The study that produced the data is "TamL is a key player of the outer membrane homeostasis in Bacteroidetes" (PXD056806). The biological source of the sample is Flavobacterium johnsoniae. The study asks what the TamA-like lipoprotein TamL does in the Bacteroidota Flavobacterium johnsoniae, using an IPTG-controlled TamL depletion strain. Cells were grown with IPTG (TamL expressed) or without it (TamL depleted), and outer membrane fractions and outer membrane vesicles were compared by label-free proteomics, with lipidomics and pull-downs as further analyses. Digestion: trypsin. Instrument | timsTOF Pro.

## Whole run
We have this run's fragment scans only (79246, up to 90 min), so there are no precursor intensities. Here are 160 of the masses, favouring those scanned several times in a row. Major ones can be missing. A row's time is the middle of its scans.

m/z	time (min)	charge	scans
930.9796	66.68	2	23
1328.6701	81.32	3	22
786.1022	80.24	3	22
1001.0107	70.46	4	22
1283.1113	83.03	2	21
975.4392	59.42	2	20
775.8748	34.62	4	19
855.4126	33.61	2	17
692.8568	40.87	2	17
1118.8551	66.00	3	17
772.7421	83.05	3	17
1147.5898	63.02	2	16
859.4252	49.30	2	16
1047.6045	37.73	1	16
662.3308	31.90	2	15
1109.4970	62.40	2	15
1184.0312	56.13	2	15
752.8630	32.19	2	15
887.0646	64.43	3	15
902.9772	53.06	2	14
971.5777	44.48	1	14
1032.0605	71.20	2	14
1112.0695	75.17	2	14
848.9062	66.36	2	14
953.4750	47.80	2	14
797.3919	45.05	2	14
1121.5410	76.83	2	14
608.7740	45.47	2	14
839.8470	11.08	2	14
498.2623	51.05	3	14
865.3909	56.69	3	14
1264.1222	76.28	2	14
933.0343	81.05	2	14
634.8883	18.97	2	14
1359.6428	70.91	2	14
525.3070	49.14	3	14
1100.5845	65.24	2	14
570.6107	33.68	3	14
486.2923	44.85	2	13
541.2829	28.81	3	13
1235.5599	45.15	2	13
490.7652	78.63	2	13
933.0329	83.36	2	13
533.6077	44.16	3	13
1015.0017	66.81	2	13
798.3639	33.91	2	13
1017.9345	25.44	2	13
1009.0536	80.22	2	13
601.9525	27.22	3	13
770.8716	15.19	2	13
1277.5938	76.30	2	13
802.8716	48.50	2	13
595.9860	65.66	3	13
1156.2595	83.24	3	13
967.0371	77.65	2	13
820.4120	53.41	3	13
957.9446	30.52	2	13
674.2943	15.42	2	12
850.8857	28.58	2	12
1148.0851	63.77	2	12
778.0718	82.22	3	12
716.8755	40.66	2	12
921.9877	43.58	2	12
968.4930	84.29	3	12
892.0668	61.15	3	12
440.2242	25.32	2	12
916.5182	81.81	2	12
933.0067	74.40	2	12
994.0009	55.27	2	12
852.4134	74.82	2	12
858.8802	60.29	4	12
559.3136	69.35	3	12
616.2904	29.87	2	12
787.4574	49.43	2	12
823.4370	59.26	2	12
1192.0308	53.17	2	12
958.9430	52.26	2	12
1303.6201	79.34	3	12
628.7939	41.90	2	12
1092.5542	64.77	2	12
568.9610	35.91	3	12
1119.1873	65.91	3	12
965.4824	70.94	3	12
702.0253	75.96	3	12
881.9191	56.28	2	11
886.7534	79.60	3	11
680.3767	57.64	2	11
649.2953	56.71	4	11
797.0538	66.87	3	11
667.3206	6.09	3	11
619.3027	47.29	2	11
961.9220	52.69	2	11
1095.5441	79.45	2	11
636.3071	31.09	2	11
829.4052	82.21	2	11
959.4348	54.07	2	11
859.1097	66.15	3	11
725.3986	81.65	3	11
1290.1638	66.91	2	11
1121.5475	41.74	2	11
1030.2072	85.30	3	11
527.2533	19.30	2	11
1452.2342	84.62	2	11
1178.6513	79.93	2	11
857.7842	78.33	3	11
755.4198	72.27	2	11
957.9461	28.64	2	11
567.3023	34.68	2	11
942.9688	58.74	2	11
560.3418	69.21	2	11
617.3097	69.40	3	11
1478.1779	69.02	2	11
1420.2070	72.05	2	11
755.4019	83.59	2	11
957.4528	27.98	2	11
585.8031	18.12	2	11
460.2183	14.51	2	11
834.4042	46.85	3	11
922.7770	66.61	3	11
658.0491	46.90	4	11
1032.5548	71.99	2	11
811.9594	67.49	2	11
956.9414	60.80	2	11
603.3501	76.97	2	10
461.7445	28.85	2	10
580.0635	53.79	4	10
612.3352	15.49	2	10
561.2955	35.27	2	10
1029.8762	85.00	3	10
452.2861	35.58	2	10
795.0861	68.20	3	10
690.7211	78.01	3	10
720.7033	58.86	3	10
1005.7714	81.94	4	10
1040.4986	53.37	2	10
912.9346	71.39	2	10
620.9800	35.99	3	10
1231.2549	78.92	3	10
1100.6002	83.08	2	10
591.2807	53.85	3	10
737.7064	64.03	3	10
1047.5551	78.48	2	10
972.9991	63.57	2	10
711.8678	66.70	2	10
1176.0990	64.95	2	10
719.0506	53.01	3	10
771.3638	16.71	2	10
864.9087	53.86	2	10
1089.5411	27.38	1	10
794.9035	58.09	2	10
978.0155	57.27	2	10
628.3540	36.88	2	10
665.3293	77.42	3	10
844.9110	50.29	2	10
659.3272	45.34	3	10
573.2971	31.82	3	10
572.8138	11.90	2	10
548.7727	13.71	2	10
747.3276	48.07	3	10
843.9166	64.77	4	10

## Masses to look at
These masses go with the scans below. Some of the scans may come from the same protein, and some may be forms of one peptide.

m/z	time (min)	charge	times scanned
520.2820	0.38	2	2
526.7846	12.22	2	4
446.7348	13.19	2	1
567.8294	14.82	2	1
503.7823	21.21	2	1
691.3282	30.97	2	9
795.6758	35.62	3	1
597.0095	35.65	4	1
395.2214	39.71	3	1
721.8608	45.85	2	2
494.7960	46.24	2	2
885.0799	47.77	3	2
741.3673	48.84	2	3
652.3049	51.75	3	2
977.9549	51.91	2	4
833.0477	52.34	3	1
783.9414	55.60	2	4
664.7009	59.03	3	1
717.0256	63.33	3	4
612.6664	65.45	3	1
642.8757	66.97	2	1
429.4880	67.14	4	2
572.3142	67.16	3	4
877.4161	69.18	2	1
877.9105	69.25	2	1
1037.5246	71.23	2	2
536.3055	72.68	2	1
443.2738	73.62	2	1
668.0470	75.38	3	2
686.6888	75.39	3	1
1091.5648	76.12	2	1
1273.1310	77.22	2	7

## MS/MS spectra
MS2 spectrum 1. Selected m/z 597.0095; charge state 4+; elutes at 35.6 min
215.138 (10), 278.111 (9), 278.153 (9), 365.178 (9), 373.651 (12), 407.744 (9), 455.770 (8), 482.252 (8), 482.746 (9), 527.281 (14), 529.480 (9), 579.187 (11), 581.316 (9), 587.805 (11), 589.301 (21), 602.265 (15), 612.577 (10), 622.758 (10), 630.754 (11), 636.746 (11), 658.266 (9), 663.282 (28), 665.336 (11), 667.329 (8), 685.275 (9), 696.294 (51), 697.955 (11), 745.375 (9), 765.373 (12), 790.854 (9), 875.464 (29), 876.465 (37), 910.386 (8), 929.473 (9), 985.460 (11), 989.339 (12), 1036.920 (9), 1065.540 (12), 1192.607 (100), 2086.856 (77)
Candidates:
* NAIPHC[+57.0215]DSFEDNGYTKEEMK: 0.60
Source protein: Aspartate-semialdehyde dehydrogenase (asd, A5FKA9), if the peptide is right
Fragment matches: 2086.856 y17, 696.294 y17+++, 663.282 y11-H2O++, 765.373 y6, 985.460 y8, 278.153 y2

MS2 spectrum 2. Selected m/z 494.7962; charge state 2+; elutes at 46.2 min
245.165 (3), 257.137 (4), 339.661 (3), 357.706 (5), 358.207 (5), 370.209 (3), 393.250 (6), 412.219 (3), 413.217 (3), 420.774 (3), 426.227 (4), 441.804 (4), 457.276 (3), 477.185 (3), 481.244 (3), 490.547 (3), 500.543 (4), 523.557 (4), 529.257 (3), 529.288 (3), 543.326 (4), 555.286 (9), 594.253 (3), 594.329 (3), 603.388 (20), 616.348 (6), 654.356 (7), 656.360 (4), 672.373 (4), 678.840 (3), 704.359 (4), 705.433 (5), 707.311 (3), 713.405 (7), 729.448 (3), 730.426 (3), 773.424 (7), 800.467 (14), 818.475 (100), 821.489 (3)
Candidates:
* AVGGTPIFVK: 0.90
Source protein: Glutamate-1-semialdehyde 2,1-aminomutase (hemL, A5FIM3)
Fragment matches: 818.475 y8, 603.388 y5, 800.467 y8-H2O, 393.250 y3

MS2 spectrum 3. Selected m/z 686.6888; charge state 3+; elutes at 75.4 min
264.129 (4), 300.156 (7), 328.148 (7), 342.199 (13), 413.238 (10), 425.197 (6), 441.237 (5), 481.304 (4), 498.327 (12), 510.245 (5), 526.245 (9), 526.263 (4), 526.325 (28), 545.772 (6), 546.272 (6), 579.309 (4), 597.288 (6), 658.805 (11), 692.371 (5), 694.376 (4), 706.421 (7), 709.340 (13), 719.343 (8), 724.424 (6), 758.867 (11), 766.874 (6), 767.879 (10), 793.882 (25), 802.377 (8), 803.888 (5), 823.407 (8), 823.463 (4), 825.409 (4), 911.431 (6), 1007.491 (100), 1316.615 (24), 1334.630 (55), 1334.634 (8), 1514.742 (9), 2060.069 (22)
Candidates:
* IDILAPTPETPSMTMALEK: 0.90
Source protein: Uroporphyrinogen-III synthase (SAMN05444388_11178, A0A1M7EYF5)
Fragment matches: 1007.491 y9, 526.325 b5, 793.882 y15-NH3++, 1316.615 y12-H2O, 342.199 b3, 709.340 y13-H2O++, 498.327 a5, 413.238 DILA internal, 1514.742 y14-H2O, 1334.634 y12, 802.377 y15++, 823.407 y7, 706.421 b7-H2O, 328.148 TPE internal, 766.874 y14++, 546.272 y10-H2O++ isotope, 545.772 y10-H2O++, 724.424 b7, 692.371 y6

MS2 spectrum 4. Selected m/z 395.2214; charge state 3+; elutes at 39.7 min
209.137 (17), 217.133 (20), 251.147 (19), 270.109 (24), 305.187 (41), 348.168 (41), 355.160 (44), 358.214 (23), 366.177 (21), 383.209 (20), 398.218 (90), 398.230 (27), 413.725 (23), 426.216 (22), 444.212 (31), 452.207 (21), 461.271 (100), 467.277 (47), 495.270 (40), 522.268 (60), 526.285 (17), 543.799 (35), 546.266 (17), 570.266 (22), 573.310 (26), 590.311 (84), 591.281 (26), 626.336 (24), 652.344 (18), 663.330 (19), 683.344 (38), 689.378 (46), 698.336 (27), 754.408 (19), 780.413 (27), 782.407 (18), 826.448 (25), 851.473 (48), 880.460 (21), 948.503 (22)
Candidates:
* PFIHVEGVSAK: 0.99
Source protein: Uroporphyrinogen-III synthase (SAMN05444388_11178, A0A1M7EYF5)
Fragment matches: 461.271 y5, 398.218 FIH internal, 590.311 y6, 467.277 a4, 689.378 y7, 348.168 HVE-H2O internal, 305.187 y3, 495.270 b4, 543.799 y10++, 780.413 b7, 826.448 y8, 413.725 y8++, 358.214 b3, 948.503 b9-H2O, 366.177 HVE internal, 217.133 a2

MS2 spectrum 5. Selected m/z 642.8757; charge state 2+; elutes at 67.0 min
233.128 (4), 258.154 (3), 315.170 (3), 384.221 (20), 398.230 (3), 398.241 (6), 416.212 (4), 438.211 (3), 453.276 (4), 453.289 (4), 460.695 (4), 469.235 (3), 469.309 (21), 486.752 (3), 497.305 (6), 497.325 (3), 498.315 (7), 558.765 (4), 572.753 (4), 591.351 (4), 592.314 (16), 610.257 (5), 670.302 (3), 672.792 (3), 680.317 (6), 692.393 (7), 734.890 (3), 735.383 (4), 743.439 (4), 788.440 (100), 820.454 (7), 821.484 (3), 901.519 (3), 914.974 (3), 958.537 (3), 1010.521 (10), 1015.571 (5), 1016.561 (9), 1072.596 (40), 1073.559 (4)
Candidates:
* VIGGGLPVGAFAAR: 0.99
Source protein: Glutamate-1-semialdehyde 2,1-aminomutase (hemL, A5FIM3)
Fragment matches: 788.440 y8, 1072.596 y12, 469.309 a6, 384.221 b5, 592.314 y6, 497.305 b6, 1015.571 y11, 901.519 y9, 821.484 b10, 958.537 y10

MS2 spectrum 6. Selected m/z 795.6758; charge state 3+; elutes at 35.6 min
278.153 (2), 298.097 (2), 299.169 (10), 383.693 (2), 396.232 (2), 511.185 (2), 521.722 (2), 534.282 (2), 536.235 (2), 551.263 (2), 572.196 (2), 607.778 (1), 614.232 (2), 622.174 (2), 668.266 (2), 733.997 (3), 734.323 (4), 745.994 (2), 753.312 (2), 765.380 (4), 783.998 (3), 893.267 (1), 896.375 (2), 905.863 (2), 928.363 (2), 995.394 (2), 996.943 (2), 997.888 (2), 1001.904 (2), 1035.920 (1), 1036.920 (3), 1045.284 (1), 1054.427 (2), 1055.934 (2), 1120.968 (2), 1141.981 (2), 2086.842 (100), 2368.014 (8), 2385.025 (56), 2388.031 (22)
Candidates:
* NAIPHC[+57.0215]DSFEDNGYTKEEMK: 0.90
Source protein: Aspartate-semialdehyde dehydrogenase (asd, A5FKA9)
Fragment matches: 2086.842 y17, 299.169 b3, 765.380 y6, 995.394 y16++, 396.232 b4, 521.722 b9++, 536.235 y4, 298.097 HC[+57.0215] internal, 1054.427 b18++, 278.153 y2, 607.778 y10++

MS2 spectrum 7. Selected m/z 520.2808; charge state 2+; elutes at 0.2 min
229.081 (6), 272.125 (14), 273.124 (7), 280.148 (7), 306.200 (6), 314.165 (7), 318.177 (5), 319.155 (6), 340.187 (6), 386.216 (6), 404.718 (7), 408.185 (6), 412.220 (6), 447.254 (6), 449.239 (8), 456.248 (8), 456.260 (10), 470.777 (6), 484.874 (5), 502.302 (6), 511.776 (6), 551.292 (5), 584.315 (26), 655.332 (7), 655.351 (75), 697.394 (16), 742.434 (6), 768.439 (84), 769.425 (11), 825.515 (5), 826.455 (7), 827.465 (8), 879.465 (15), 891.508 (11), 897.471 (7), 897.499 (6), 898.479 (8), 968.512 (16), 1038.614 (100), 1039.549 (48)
Candidates:
* AAEIAQTAHK: 0.99
Source protein: Fumarate hydratase class II (fumC, A5FAJ1)
Fragment matches: 768.439 y7, 655.351 y6, 1039.549 precursor, 584.315 b6, 968.512 y9, 879.465 y8-H2O, 272.125 b3, 456.260 y4, 898.479 y8 isotope, 449.239 y8++, 456.248 b5, 897.471 y8, 511.776 precursor-NH3++

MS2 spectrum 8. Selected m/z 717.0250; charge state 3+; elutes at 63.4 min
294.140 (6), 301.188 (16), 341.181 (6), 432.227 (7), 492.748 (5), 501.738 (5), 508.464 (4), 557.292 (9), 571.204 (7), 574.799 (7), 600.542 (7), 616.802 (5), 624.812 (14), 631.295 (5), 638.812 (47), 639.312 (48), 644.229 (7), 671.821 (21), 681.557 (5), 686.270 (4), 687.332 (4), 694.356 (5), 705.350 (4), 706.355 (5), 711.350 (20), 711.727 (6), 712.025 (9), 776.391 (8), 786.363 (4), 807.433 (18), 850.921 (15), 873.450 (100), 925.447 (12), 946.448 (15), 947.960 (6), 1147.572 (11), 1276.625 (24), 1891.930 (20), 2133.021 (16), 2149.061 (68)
Candidates:
* SGIGEIHIPENEPGSSIMPGK: 0.90
Source protein: Fumarate hydratase class II (fumC, A5FAJ1)
Fragment matches: 873.450 y9, 2149.061 precursor, 639.312 b12++ isotope, 638.812 b12++, 1276.625 b12, 671.821 y13++, 711.350 precursor-NH3+++, 1891.930 y18, 807.433 b8, 301.188 y3, 946.448 y18++, 850.921 b17-NH3++, 1147.572 b11, 557.292 b6, 776.391 y8, 432.227 y4, 694.356 b7, 492.748 y10-H2O++, 687.332 b13++

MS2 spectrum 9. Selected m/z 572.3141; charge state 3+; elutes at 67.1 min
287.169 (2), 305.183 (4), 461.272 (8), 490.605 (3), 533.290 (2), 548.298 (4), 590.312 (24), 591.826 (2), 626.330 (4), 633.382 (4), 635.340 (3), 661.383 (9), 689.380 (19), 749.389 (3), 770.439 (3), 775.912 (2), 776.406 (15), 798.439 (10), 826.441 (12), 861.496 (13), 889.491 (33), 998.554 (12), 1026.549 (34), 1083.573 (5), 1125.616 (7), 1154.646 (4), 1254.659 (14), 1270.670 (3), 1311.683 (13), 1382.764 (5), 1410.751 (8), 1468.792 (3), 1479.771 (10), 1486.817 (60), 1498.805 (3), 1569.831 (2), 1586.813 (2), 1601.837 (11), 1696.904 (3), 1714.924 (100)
Relative to scan 4, the neutral mass is about 531.28 Da heavier. The peaks in common include that scan's y3, y5, y6, y7 and y8. Moved by the same mass: scan 4's b3 to 889.491 (b7 here), b4 to 1026.549 (b8 here), b7 to 1311.683 (b11 here).
Candidates:
* IDFRPFIHVEGVSAK: 0.99
Source protein: Uroporphyrinogen-III synthase (SAMN05444388_11178, A0A1M7EYF5)
Fragment matches: 1714.924 precursor, 1486.817 y13, 1026.549 b8, 889.491 b7, 590.312 y6, 689.380 y7, 776.406 b6, 1254.659 b10, 1311.683 b11, 861.496 a7, 998.554 a8, 826.441 y8, 1601.837 y14, 1479.771 b13-H2O, 1410.751 b12, 461.272 y5, 1125.616 b9, 548.298 FRPF internal, 305.183 y3, 1468.792 y13-H2O, 749.389 b13++, 775.912 b14-H2O++, 287.169 y3-H2O

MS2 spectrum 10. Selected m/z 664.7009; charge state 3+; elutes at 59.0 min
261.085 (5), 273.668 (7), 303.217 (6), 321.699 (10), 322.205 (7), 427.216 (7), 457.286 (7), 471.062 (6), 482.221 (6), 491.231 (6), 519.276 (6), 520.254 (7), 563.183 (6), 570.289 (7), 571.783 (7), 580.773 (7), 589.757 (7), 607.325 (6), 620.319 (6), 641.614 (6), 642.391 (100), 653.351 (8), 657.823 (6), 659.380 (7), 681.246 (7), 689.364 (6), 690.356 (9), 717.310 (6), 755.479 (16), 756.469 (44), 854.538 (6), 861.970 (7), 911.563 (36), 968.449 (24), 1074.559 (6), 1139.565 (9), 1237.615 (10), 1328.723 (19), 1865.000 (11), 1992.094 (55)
Candidates:
* KAAAYANYDLGVLPIEKR: 0.90
Source protein: Fumarate hydratase class II (fumC, A5FAJ1)
Fragment matches: 642.391 y5, 1992.094 precursor, 911.563 y8, 968.449 b9, 755.479 y6, 1237.615 b12, 321.699 y5++, 690.356 b7, 427.216 b8++, 854.538 y7, 303.217 y2

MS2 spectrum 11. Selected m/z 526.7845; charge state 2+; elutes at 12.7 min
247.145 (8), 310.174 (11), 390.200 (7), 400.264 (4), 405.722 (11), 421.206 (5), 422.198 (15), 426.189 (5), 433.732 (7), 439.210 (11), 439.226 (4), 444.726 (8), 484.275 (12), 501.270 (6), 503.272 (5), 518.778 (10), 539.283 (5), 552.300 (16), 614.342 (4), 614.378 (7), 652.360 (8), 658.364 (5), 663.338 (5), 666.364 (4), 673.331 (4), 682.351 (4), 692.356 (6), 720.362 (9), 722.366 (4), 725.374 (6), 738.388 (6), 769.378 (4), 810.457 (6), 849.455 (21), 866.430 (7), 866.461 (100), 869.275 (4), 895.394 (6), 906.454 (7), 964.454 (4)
Candidates:
* SVGKEIEYK: 0.99
Source protein: Aspartate-semialdehyde dehydrogenase (asd, A5FKA9)
Fragment matches: 866.461 y7, 552.300 y4, 422.198 y3-NH3, 310.174 y2, 444.726 b8-H2O++, 906.454 b8, 433.732 y7++, 725.374 b7-H2O, 501.270 b5, 421.206 y3-H2O, 663.338 y5-H2O, 439.226 y3, 614.342 b6

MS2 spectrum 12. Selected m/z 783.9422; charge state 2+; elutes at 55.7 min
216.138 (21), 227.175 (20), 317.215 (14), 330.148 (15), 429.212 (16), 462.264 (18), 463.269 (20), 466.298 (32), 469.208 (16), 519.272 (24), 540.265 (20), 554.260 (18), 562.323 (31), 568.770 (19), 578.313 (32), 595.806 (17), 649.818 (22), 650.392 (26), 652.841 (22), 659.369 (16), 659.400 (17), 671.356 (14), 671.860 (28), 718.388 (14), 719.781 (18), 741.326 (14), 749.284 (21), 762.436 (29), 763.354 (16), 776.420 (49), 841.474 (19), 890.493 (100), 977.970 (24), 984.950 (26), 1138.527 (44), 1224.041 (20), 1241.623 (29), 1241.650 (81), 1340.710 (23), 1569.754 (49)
Candidates:
* IIVSTYQSITGTGVK: 0.90
Source protein: Aspartate-semialdehyde dehydrogenase (asd, A5FKA9)
Fragment matches: 890.493 y9, 1241.650 y12, 562.323 y6, 762.436 y8, 1340.710 y13, 227.175 b2, 659.369 b6-H2O, 718.388 y14-H2O++

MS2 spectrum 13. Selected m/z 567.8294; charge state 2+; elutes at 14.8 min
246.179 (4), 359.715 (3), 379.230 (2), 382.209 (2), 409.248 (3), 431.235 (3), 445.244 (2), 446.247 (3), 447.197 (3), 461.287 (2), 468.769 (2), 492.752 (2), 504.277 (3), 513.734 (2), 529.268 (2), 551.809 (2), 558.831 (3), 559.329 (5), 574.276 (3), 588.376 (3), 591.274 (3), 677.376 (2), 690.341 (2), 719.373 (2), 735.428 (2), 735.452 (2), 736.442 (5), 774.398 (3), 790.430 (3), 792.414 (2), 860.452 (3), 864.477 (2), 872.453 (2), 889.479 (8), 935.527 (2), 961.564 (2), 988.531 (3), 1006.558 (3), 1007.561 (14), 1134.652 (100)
Candidates:
* KAAEFKDVVK: 0.99
Source protein: Fumarate hydratase class II (fumC, A5FAJ1)
Fragment matches: 1134.652 precursor, 889.479 b8, 246.179 y2, 558.831 precursor-H2O++, 359.715 y6-NH3++, 588.376 y5, 988.531 b9, 1006.558 y9, 735.428 y6, 864.477 y7, 445.244 b8++, 935.527 y8, 382.209 b4-H2O, 872.453 b8-NH3, 529.268 b5-H2O

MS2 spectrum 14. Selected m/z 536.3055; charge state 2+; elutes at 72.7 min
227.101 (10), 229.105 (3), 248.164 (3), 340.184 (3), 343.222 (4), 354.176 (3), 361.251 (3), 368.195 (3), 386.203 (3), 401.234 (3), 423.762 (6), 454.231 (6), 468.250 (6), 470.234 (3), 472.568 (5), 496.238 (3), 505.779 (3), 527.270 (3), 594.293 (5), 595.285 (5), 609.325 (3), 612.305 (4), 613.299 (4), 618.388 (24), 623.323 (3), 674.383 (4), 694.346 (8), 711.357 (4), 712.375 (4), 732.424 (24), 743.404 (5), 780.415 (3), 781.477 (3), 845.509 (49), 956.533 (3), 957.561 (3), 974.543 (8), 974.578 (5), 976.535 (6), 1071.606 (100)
Candidates:
* PEINASVLTK: 0.99
Source protein: Aspartate-semialdehyde dehydrogenase (asd, A5FKA9)
Fragment matches: 1071.606 precursor, 845.509 y8, 732.424 y7, 618.388 y6, 227.101 b2, 694.346 b7-NH3, 974.543 y9, 454.231 b4, 594.293 b6-H2O, 711.357 b7, 612.305 b6, 361.251 y3, 956.533 y9-H2O, 248.164 y2, 340.184 b3, 386.203 INAS internal

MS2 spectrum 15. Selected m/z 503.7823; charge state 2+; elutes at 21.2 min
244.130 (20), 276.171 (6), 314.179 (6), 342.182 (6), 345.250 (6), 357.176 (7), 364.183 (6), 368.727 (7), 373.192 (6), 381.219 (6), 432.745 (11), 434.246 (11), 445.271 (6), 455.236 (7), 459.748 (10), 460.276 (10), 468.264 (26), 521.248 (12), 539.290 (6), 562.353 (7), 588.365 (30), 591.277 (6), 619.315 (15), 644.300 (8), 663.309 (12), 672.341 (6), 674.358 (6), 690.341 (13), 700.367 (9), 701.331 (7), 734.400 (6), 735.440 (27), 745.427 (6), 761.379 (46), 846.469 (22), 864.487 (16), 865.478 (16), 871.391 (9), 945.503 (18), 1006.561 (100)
Compared with scan 13, this peptide measures about 128.09 Da lighter. Shared peaks include that scan's y5, y6 and y7. Shifted by that mass: scan 13's b8 to 761.379 (b7 here).
Candidates:
* AAEFKDVVK: 0.99
Source protein: Fumarate hydratase class II (fumC, A5FAJ1)
Fragment matches: 1006.561 precursor, 761.379 b7, 588.365 y5, 735.440 y6, 468.264 y8++, 846.469 y7-H2O, 244.130 a3, 864.487 y7, 432.745 y7++, 459.748 y8-NH3++, 460.276 y4, 644.300 b6-H2O, 276.171 FK internal, 345.250 y3

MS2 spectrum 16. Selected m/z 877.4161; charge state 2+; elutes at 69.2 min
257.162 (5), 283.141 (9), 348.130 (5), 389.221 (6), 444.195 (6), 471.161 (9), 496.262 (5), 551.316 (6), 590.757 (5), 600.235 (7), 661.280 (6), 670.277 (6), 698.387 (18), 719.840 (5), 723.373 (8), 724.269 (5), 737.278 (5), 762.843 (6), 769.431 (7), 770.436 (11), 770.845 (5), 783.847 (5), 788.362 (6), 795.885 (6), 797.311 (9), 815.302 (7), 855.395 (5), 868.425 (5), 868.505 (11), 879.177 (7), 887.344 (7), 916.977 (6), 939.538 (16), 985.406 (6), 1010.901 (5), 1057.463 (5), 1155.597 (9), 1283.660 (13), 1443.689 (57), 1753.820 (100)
Candidates:
* YFC[+57.0215]QSEAVAFYLQK: 0.99
Source protein: Uroporphyrinogen-III synthase (SAMN05444388_11178, A0A1M7EYF5)
Fragment matches: 1753.820 precursor, 1443.689 y12, 698.387 y5, 939.538 y8, 1283.660 y11, 868.505 y7, 283.141 a2, 471.161 b3, 1155.597 y10, 815.302 b6, 769.431 y6, 985.406 b8, 551.316 y4, 795.885 y13++, 257.162 y2-H2O

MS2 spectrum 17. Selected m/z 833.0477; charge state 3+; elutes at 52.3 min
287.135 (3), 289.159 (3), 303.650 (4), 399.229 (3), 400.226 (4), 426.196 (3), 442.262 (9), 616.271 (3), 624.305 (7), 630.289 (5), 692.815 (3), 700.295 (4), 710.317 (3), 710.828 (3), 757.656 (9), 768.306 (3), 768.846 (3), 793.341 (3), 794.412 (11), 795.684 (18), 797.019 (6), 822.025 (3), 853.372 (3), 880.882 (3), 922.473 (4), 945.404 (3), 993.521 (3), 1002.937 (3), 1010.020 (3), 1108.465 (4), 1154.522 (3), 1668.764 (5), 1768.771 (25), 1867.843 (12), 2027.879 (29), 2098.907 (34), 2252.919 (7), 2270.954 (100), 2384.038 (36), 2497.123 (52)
Candidates:
* LLGDAC[+57.0215]VSFDEHC[+57.0215]AQGIEPNHK: 0.99
Source protein: Fumarate hydratase class II (fumC, A5FAJ1)
Fragment matches: 2270.954 y20, 2497.123 precursor, 2384.038 y21, 2098.907 y18, 2027.879 y17, 1768.771 y15, 1867.843 y16, 794.412 y7, 757.656 y20+++, 624.305 y5, 2252.919 y20-H2O, 630.289 b6, 922.473 y8, 303.650 y5-H2O++, 993.521 y9, 710.317 y12++, 399.229 b4, 880.882 b16++

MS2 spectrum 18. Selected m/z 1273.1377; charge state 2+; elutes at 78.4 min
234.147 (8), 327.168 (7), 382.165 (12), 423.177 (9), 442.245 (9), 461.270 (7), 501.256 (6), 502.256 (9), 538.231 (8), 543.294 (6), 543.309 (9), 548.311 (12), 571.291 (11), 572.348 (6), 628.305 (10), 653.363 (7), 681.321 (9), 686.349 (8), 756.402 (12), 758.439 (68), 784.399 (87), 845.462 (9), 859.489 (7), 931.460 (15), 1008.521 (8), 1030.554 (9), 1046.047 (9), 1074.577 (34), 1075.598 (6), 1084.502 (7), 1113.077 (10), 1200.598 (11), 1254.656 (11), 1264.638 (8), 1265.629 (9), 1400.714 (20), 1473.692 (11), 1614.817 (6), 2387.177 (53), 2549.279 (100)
Candidates:
* ASPAMLGGVFVDYYGSATPLSQVSK: 0.99
Source protein: Ribosome-recycling factor (frr, A5FMF6)
Fragment matches: 784.399 b9, 758.439 y7, 2387.177 y23, 1074.577 y11, 1400.714 y13, 931.460 b10, 548.311 y5, 571.291 b6, 628.305 b7, 1030.554 b11, 234.147 y2, 1264.638 precursor-NH3++, 859.489 y8, 461.270 y4, 327.168 b4, 1614.817 y15, 543.294 a6

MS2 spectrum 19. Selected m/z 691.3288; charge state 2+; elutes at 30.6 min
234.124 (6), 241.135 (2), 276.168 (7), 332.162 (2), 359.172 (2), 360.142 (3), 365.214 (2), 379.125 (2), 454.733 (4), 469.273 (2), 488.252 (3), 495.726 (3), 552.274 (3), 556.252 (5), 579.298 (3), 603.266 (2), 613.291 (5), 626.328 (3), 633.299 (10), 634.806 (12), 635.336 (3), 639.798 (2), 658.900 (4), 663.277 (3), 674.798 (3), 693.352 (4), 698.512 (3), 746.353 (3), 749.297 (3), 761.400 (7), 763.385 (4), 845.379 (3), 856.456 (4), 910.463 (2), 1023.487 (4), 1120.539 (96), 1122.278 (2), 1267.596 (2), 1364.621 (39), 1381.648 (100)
Candidates:
* NFPDFKQNDTR: 0.99
Source protein: Uroporphyrinogen-III synthase (SAMN05444388_11178, A0A1M7EYF5)
Fragment matches: 1381.648 precursor, 1120.539 y9, 633.299 y5, 761.400 y6, 276.168 y2, 234.124 a2, 1023.487 y8, 454.733 y7++, 488.252 PDFK internal, 359.172 b3, 603.266 b5-H2O, 1267.596 y10

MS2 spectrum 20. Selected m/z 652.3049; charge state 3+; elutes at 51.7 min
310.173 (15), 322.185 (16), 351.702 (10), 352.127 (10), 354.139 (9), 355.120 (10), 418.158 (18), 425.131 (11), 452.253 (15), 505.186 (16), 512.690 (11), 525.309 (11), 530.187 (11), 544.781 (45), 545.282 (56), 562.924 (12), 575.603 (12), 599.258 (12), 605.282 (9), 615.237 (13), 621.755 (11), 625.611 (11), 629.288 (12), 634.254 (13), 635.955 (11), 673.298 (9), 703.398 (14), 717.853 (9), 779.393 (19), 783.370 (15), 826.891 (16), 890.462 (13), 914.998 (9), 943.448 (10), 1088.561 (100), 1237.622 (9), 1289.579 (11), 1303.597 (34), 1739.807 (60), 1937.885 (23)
Candidates:
* SQSSNDTFPTGMHIAAYK: 0.90
Source protein: Fumarate hydratase class II (fumC, A5FAJ1)
Fragment matches: 1088.561 y10, 1739.807 y16, 545.282 y10++ isotope, 544.781 y10++, 418.158 SNDT internal, 826.891 y15++, 783.370 y14++, 310.173 y2, 452.253 y4, 890.462 y8, 351.702 y6++, 717.853 y13-NH3++

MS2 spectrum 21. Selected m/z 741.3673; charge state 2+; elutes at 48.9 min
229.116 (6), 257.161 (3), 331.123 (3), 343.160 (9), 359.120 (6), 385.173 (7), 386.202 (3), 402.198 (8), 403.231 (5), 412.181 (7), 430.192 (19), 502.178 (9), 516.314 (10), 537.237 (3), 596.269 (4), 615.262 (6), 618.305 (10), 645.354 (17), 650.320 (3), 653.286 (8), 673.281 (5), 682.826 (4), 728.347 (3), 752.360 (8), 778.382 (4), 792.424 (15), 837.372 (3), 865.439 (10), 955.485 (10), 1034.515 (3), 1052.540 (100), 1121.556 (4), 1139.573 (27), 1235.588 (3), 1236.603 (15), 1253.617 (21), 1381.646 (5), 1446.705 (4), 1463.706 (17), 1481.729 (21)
Candidates:
* VENSPYFELQQK: 0.99
Source protein: Uroporphyrinogen-III synthase (SAMN05444388_11178, A0A1M7EYF5)
Fragment matches: 1052.540 y8, 1139.573 y9, 1481.729 precursor, 1253.617 y10, 430.192 b4, 645.354 y5, 792.424 y6, 955.485 y7, 516.314 y4, 618.305 y10-H2O++, 343.160 b3, 402.198 a4, 412.181 b4-H2O, 229.116 b2, 673.281 b6-NH3, 403.231 y3, 682.826 y11-H2O++, 1121.556 y9-H2O, 386.202 y3-NH3, 650.320 PYFEL internal, 837.372 b7, 331.123 ENS internal, 257.161 y2-H2O, 537.237 PYFE internal
Likely interfering peptide: DADAEIIVGGNYDK, charge 2, m/z 740.35; its peaks: 502.178 b5, 596.269 y5, 615.262 b6, 653.286 y6, 728.347 b7, 752.360 y7, 865.439 y8

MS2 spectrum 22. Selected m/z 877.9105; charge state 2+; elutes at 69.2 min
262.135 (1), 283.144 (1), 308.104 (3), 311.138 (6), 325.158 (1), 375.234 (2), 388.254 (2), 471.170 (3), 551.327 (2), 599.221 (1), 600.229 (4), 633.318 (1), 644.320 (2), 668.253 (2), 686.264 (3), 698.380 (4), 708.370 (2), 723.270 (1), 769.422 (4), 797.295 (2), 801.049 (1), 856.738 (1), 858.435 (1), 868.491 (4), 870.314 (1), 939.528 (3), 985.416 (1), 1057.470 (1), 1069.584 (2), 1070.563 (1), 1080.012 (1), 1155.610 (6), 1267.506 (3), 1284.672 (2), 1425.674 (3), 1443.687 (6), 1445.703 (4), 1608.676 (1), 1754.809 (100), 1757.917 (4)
Candidates:
* YFC[+57.0215]QSEAVAFYLQK isolated at M+1: 0.90
Source protein: Uroporphyrinogen-III synthase (SAMN05444388_11178, A0A1M7EYF5)
Fragment matches: 1443.687 y12, 1155.610 y10, 311.138 b2, 600.229 b4 isotope, 868.491 y7, 769.422 y6, 698.380 y5, 939.528 y8, 471.170 b3, 1425.674 y12-H2O, 686.264 b5, 388.254 y3, 797.295 b6-H2O, 668.253 b5-H2O, 551.327 y4, 283.144 a2, 985.416 b8, 599.221 b4, 633.318 y11-H2O++

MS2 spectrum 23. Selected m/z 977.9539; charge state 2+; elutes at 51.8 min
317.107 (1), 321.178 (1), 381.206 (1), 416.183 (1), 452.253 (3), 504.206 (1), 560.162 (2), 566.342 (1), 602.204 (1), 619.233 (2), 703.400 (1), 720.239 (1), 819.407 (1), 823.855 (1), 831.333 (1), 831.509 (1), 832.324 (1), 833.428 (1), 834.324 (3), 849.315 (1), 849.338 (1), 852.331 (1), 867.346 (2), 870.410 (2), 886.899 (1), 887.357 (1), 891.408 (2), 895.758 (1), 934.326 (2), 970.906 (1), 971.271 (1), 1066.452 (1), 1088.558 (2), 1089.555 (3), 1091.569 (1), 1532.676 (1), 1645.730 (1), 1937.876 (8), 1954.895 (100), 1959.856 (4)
Candidates:
* SQSSNDTFPTGMHIAAYK: 0.90
Source protein: Fumarate hydratase class II (fumC, A5FAJ1)
Fragment matches: 1954.895 precursor, 452.253 y4, 1089.555 y10 isotope, 619.233 b6, 867.346 b8, 1088.558 y10, 870.410 y16++, 602.204 b6-NH3, 833.428 y7, 504.206 b5, 1645.730 b16, 849.338 b8-H2O

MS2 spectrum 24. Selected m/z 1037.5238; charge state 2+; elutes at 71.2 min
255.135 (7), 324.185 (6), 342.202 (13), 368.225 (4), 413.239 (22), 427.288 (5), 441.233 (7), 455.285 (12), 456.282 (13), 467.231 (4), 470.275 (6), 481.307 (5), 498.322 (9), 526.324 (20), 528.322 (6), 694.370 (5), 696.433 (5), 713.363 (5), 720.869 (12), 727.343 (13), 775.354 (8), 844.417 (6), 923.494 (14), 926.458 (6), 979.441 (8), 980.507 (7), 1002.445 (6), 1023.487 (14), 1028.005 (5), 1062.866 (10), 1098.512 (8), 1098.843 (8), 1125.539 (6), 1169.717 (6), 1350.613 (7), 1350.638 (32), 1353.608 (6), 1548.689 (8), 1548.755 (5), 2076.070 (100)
Compared with scan 3, the neutral mass is about 15.99 Da heavier. Recurring here: scan 3's b3 and b5. Moved by the same mass: that scan's y9 to 1023.487, y12 to 1350.638.
Candidates:
* IDILAPTPETPSMTM[+15.9949]ALEK: 0.50
* IDILAPTPETPSM[+15.9949]TMALEK: 0.40
Source protein: Uroporphyrinogen-III synthase (SAMN05444388_11178, A0A1M7EYF5)
Fragment matches for the leading candidate: 1350.638 y12, 413.239 DILA internal, 526.324 b5, 1023.487 y9, 342.202 b3, 455.285 b4, 1548.755 y14, 427.288 a4

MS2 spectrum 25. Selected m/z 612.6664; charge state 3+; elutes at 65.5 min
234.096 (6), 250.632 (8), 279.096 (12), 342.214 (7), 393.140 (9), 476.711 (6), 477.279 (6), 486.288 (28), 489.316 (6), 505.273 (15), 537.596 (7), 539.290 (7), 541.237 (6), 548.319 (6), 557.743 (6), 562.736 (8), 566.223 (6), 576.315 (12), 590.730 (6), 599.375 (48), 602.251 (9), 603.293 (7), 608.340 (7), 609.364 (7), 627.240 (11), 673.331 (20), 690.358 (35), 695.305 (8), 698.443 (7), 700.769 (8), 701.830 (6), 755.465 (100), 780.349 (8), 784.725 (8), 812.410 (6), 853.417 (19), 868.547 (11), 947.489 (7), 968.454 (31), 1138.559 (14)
Compared with scan 10, this peptide measures about 156.10 Da lighter. Shared peaks include that scan's b7 and b9. Shifted by that mass: that scan's y5 to 486.288 (y4 here), y6 to 599.375 (y5 here), y7 to 698.443 (y6 here), y8 to 755.465 (y7 here).
Candidates:
* KAAAYANYDLGVLPIEK: 0.99
Source protein: Fumarate hydratase class II (fumC, A5FAJ1)
Fragment matches: 755.465 y7, 599.375 y5, 690.358 b7, 968.454 b9, 486.288 y4, 673.331 b7-NH3, 853.417 b8, 505.273 b5, 1138.559 b11, 279.096 YD internal, 576.315 b6, 868.547 y8, 393.140 NYD internal, 342.214 b4, 698.443 y6, 477.279 a5, 548.319 a6

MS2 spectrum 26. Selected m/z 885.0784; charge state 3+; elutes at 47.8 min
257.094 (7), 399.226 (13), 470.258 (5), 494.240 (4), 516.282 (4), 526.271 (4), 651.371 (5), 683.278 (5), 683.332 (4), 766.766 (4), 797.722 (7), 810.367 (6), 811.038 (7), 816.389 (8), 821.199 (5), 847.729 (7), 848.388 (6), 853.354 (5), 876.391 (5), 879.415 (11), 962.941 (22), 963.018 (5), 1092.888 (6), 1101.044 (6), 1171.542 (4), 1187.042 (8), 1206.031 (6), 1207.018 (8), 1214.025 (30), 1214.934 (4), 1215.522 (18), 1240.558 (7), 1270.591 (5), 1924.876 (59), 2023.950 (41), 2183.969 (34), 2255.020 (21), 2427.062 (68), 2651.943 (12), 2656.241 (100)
Against scan 17, the neutral mass is about 156.09 Da heavier. The peaks in common include that scan's b4. Shifted by that mass: scan 17's y15 to 1924.876 (y16 here), y16 to 2023.950 (y17 here), y17 to 2183.969 (y18 here), y18 to 2255.020 (y19 here), y20 to 2427.062 (y21 here).
Candidates:
* LLGDAC[+57.0215]VSFDEHC[+57.0215]AQGIEPNHKR: 0.90
Source protein: Fumarate hydratase class II (fumC, A5FAJ1)
Fragment matches: 2427.062 y21, 1924.876 y16, 2023.950 y17, 2183.969 y18, 1214.025 y21++, 962.941 y16++, 2255.020 y19, 399.226 b4, 879.415 precursor-NH3+++, 816.389 b8, 470.258 b5, 651.371 y5, 1270.591 y22++

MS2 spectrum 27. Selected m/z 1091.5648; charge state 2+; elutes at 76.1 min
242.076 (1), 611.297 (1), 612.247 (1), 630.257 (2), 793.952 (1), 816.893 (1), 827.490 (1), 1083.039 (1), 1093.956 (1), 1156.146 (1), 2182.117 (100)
Candidates:
* IGNSGSMPQEIIEGFAYLKK: 0.60
Source protein: Fumarate hydratase class II (fumC, A5FAJ1), if the peptide is right
Fragment matches: 2182.117 precursor, 630.257 b7-NH3, 1083.039 precursor-NH3++

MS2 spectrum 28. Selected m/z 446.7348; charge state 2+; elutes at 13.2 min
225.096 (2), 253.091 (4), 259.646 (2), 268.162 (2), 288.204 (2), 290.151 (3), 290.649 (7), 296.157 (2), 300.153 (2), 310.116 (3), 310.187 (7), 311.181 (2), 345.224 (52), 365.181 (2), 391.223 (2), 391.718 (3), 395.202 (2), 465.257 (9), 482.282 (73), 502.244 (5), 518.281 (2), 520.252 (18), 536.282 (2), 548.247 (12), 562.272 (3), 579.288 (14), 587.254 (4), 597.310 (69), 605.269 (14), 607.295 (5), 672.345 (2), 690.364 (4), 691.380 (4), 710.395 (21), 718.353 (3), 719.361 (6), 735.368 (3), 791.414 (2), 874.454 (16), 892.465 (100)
Candidates:
* [-18.0106]-EALDHGLR: 0.85
Source protein: Uroporphyrinogen-III synthase (SAMN05444388_11178, A0A1M7EYF5)
Fragment matches: 892.465 precursor, 482.282 y4, 597.310 y5, 345.224 y3, 710.395 y6, 520.252 a5, 605.269 b6, 548.247 b5, 465.257 y4-NH3, 290.649 y5-NH3++, 587.254 b6-H2O, 253.091 DH internal, 290.151 y5-H2O++, 310.116 DHG internal, 718.353 b7, 391.223 y7++, 300.153 ALD internal, 225.096 DH-CO internal, 296.157 b3, 288.204 y2

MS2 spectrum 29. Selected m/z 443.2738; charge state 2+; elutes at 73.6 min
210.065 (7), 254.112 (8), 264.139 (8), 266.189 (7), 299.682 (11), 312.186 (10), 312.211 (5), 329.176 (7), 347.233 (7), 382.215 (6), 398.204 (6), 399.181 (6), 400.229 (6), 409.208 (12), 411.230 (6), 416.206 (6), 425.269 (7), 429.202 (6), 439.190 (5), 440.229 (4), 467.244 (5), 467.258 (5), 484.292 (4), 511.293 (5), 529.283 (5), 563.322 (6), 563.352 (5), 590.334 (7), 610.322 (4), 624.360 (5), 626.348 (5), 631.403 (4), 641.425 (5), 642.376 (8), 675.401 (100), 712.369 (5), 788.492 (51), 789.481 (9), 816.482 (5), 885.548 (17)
Candidates:
* PITLNSLK: 0.98
Source protein: Uroporphyrinogen-III synthase (SAMN05444388_11178, A0A1M7EYF5)
Fragment matches: 675.401 y6, 788.492 y7, 312.186 b3, 425.269 b4, 347.233 y3, 626.348 b6

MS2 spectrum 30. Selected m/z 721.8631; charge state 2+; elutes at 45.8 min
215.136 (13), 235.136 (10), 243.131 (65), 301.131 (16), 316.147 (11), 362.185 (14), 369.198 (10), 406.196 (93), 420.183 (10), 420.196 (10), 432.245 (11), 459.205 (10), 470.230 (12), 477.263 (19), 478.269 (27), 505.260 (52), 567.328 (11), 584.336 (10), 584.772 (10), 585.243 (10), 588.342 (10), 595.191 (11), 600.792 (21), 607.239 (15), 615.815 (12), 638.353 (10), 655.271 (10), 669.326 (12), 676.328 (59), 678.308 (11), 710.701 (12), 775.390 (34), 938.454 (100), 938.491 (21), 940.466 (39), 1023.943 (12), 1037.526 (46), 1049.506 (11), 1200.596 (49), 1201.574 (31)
Candidates:
* LEYVYVNDNVSK: 0.90
Source protein: YD repeat-containing protein (SAMN05444388_101773, A0A1M6Q5X7)
Fragment matches: 938.454 y8, 406.196 b3, 243.131 b2, 676.328 y6, 505.260 b4, 1200.596 y10, 1037.526 y9, 775.390 y7, 600.792 y10++, 215.136 a2

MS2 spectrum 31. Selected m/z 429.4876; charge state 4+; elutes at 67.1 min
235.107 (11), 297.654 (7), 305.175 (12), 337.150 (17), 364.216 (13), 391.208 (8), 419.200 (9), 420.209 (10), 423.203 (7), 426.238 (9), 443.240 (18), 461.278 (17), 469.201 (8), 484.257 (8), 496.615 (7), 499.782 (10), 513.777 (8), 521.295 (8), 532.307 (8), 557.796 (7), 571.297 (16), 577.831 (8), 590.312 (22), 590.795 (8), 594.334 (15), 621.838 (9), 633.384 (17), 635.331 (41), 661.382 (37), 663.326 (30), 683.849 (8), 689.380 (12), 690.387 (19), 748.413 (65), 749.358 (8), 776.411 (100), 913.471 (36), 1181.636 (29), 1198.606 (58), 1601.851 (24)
Same neutral mass as scan 9, in a different charge state and at about the same time. The peaks in common include scan 9's b6, y5, y6, y7 and y14.
Candidates:
* IDFRPFIHVEGVSAK: 0.90
Source protein: Uroporphyrinogen-III synthase (SAMN05444388_11178, A0A1M7EYF5)
Fragment matches: 776.411 b6, 748.413 a6, 661.382 y12-H2O++, 1601.851 y14, 590.312 y6, 461.278 y5, 689.380 y7, 513.777 b8++

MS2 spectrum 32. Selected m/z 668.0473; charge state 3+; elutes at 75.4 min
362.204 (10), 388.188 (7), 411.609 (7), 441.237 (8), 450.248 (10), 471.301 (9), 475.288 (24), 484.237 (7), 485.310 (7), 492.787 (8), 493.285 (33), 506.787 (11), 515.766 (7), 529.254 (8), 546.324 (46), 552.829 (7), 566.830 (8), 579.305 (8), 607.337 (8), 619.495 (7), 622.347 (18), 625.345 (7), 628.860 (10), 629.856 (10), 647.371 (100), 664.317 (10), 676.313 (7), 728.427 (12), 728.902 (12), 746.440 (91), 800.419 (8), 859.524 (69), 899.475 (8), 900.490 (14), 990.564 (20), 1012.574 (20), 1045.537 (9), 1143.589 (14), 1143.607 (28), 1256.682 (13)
Candidates:
* IKELVDNSLMLVTALNTK: 0.90
Source protein: Fumarate hydratase class II (fumC, A5FAJ1)
Fragment matches: 647.371 y6, 746.440 y7, 859.524 y8, 546.324 y5, 1143.607 b10, 475.288 y4, 990.564 y9, 1012.574 b9, 1256.682 b11, 728.902 b13++, 728.427 y7-H2O, 506.787 b9++, 362.204 y3, 450.248 b8++, 899.475 b8, 441.237 b8-H2O++

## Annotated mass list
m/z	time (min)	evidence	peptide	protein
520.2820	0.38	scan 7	AAEIAQTAHK	fumC
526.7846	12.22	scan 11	SVGKEIEYK	asd
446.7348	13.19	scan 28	[-18.0106]-EALDHGLR	Uroporphyrinogen-III synthase (A0A1M7EYF5)
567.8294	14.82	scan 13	KAAEFKDVVK	fumC
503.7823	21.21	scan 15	AAEFKDVVK	fumC
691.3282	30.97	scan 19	NFPDFKQNDTR	Uroporphyrinogen-III synthase (A0A1M7EYF5)
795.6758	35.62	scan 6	NAIPHC[+57.0215]DSFEDNGYTKEEMK	asd
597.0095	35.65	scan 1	NAIPHC[+57.0215]DSFEDNGYTKEEMK (uncertain)	asd, if the peptide is right
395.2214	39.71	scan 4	PFIHVEGVSAK	Uroporphyrinogen-III synthase (A0A1M7EYF5)
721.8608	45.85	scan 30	LEYVYVNDNVSK	YD repeat-containing protein (A0A1M6Q5X7)
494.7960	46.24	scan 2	AVGGTPIFVK	hemL
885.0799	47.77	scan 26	LLGDAC[+57.0215]VSFDEHC[+57.0215]AQGIEPNHKR	fumC
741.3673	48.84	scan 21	VENSPYFELQQK	Uroporphyrinogen-III synthase (A0A1M7EYF5)
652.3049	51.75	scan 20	SQSSNDTFPTGMHIAAYK	fumC
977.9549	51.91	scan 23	SQSSNDTFPTGMHIAAYK	fumC
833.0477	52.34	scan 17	LLGDAC[+57.0215]VSFDEHC[+57.0215]AQGIEPNHK	fumC
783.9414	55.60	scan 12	IIVSTYQSITGTGVK	asd
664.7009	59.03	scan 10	KAAAYANYDLGVLPIEKR	fumC
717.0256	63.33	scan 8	SGIGEIHIPENEPGSSIMPGK	fumC
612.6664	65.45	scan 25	KAAAYANYDLGVLPIEK	fumC
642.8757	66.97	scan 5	VIGGGLPVGAFAAR	hemL
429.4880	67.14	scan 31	IDFRPFIHVEGVSAK	Uroporphyrinogen-III synthase (A0A1M7EYF5)
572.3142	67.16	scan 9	IDFRPFIHVEGVSAK	Uroporphyrinogen-III synthase (A0A1M7EYF5)
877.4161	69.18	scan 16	YFC[+57.0215]QSEAVAFYLQK	Uroporphyrinogen-III synthase (A0A1M7EYF5)
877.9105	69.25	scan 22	YFC[+57.0215]QSEAVAFYLQK isolated at M+1	Uroporphyrinogen-III synthase (A0A1M7EYF5)
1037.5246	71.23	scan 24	IDILAPTPETPSMTM[+15.9949]ALEK (site uncertain)	Uroporphyrinogen-III synthase (A0A1M7EYF5)
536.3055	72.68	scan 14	PEINASVLTK	asd
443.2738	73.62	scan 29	PITLNSLK	Uroporphyrinogen-III synthase (A0A1M7EYF5)
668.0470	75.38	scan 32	IKELVDNSLMLVTALNTK	fumC
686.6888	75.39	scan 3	IDILAPTPETPSMTMALEK	Uroporphyrinogen-III synthase (A0A1M7EYF5)
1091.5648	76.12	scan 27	IGNSGSMPQEIIEGFAYLKK (uncertain)	fumC, if the peptide is right
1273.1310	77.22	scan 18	ASPAMLGGVFVDYYGSATPLSQVSK	frr

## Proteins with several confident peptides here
- Scans 2 and 5: 2 peptides of Glutamate-1-semialdehyde 2,1-aminomutase (hemL, A5FIM3). These scans cover residues 30-39 and 268-281 of its 428 residues.
- Scans 3, 4, 9, 16, 19, 21, 22, 24, 28, 29 and 31: 8 peptides of Uroporphyrinogen-III synthase (SAMN05444388_11178, A0A1M7EYF5). These scans cover residues 15-26, 31-45, 88-101, 145-152, 193-203 and 214-240 of its 249 residues.
- Scans 6, 11, 12 and 14: 4 peptides of Aspartate-semialdehyde dehydrogenase (asd, A5FKA9). These scans cover residues 38-46, 107-116, 147-161 and 186-205 of its 329 residues. Scan 1 may belong here too.
- Scans 7, 8, 10, 13, 15, 17, 20, 23, 25, 26 and 32: 10 peptides of Fumarate hydratase class II (fumC, A5FAJ1). These scans cover residues 53-70, 138-155, 175-184, 305-325, 376-416 and 422-431 of its 461 residues. Scan 27 may belong here too.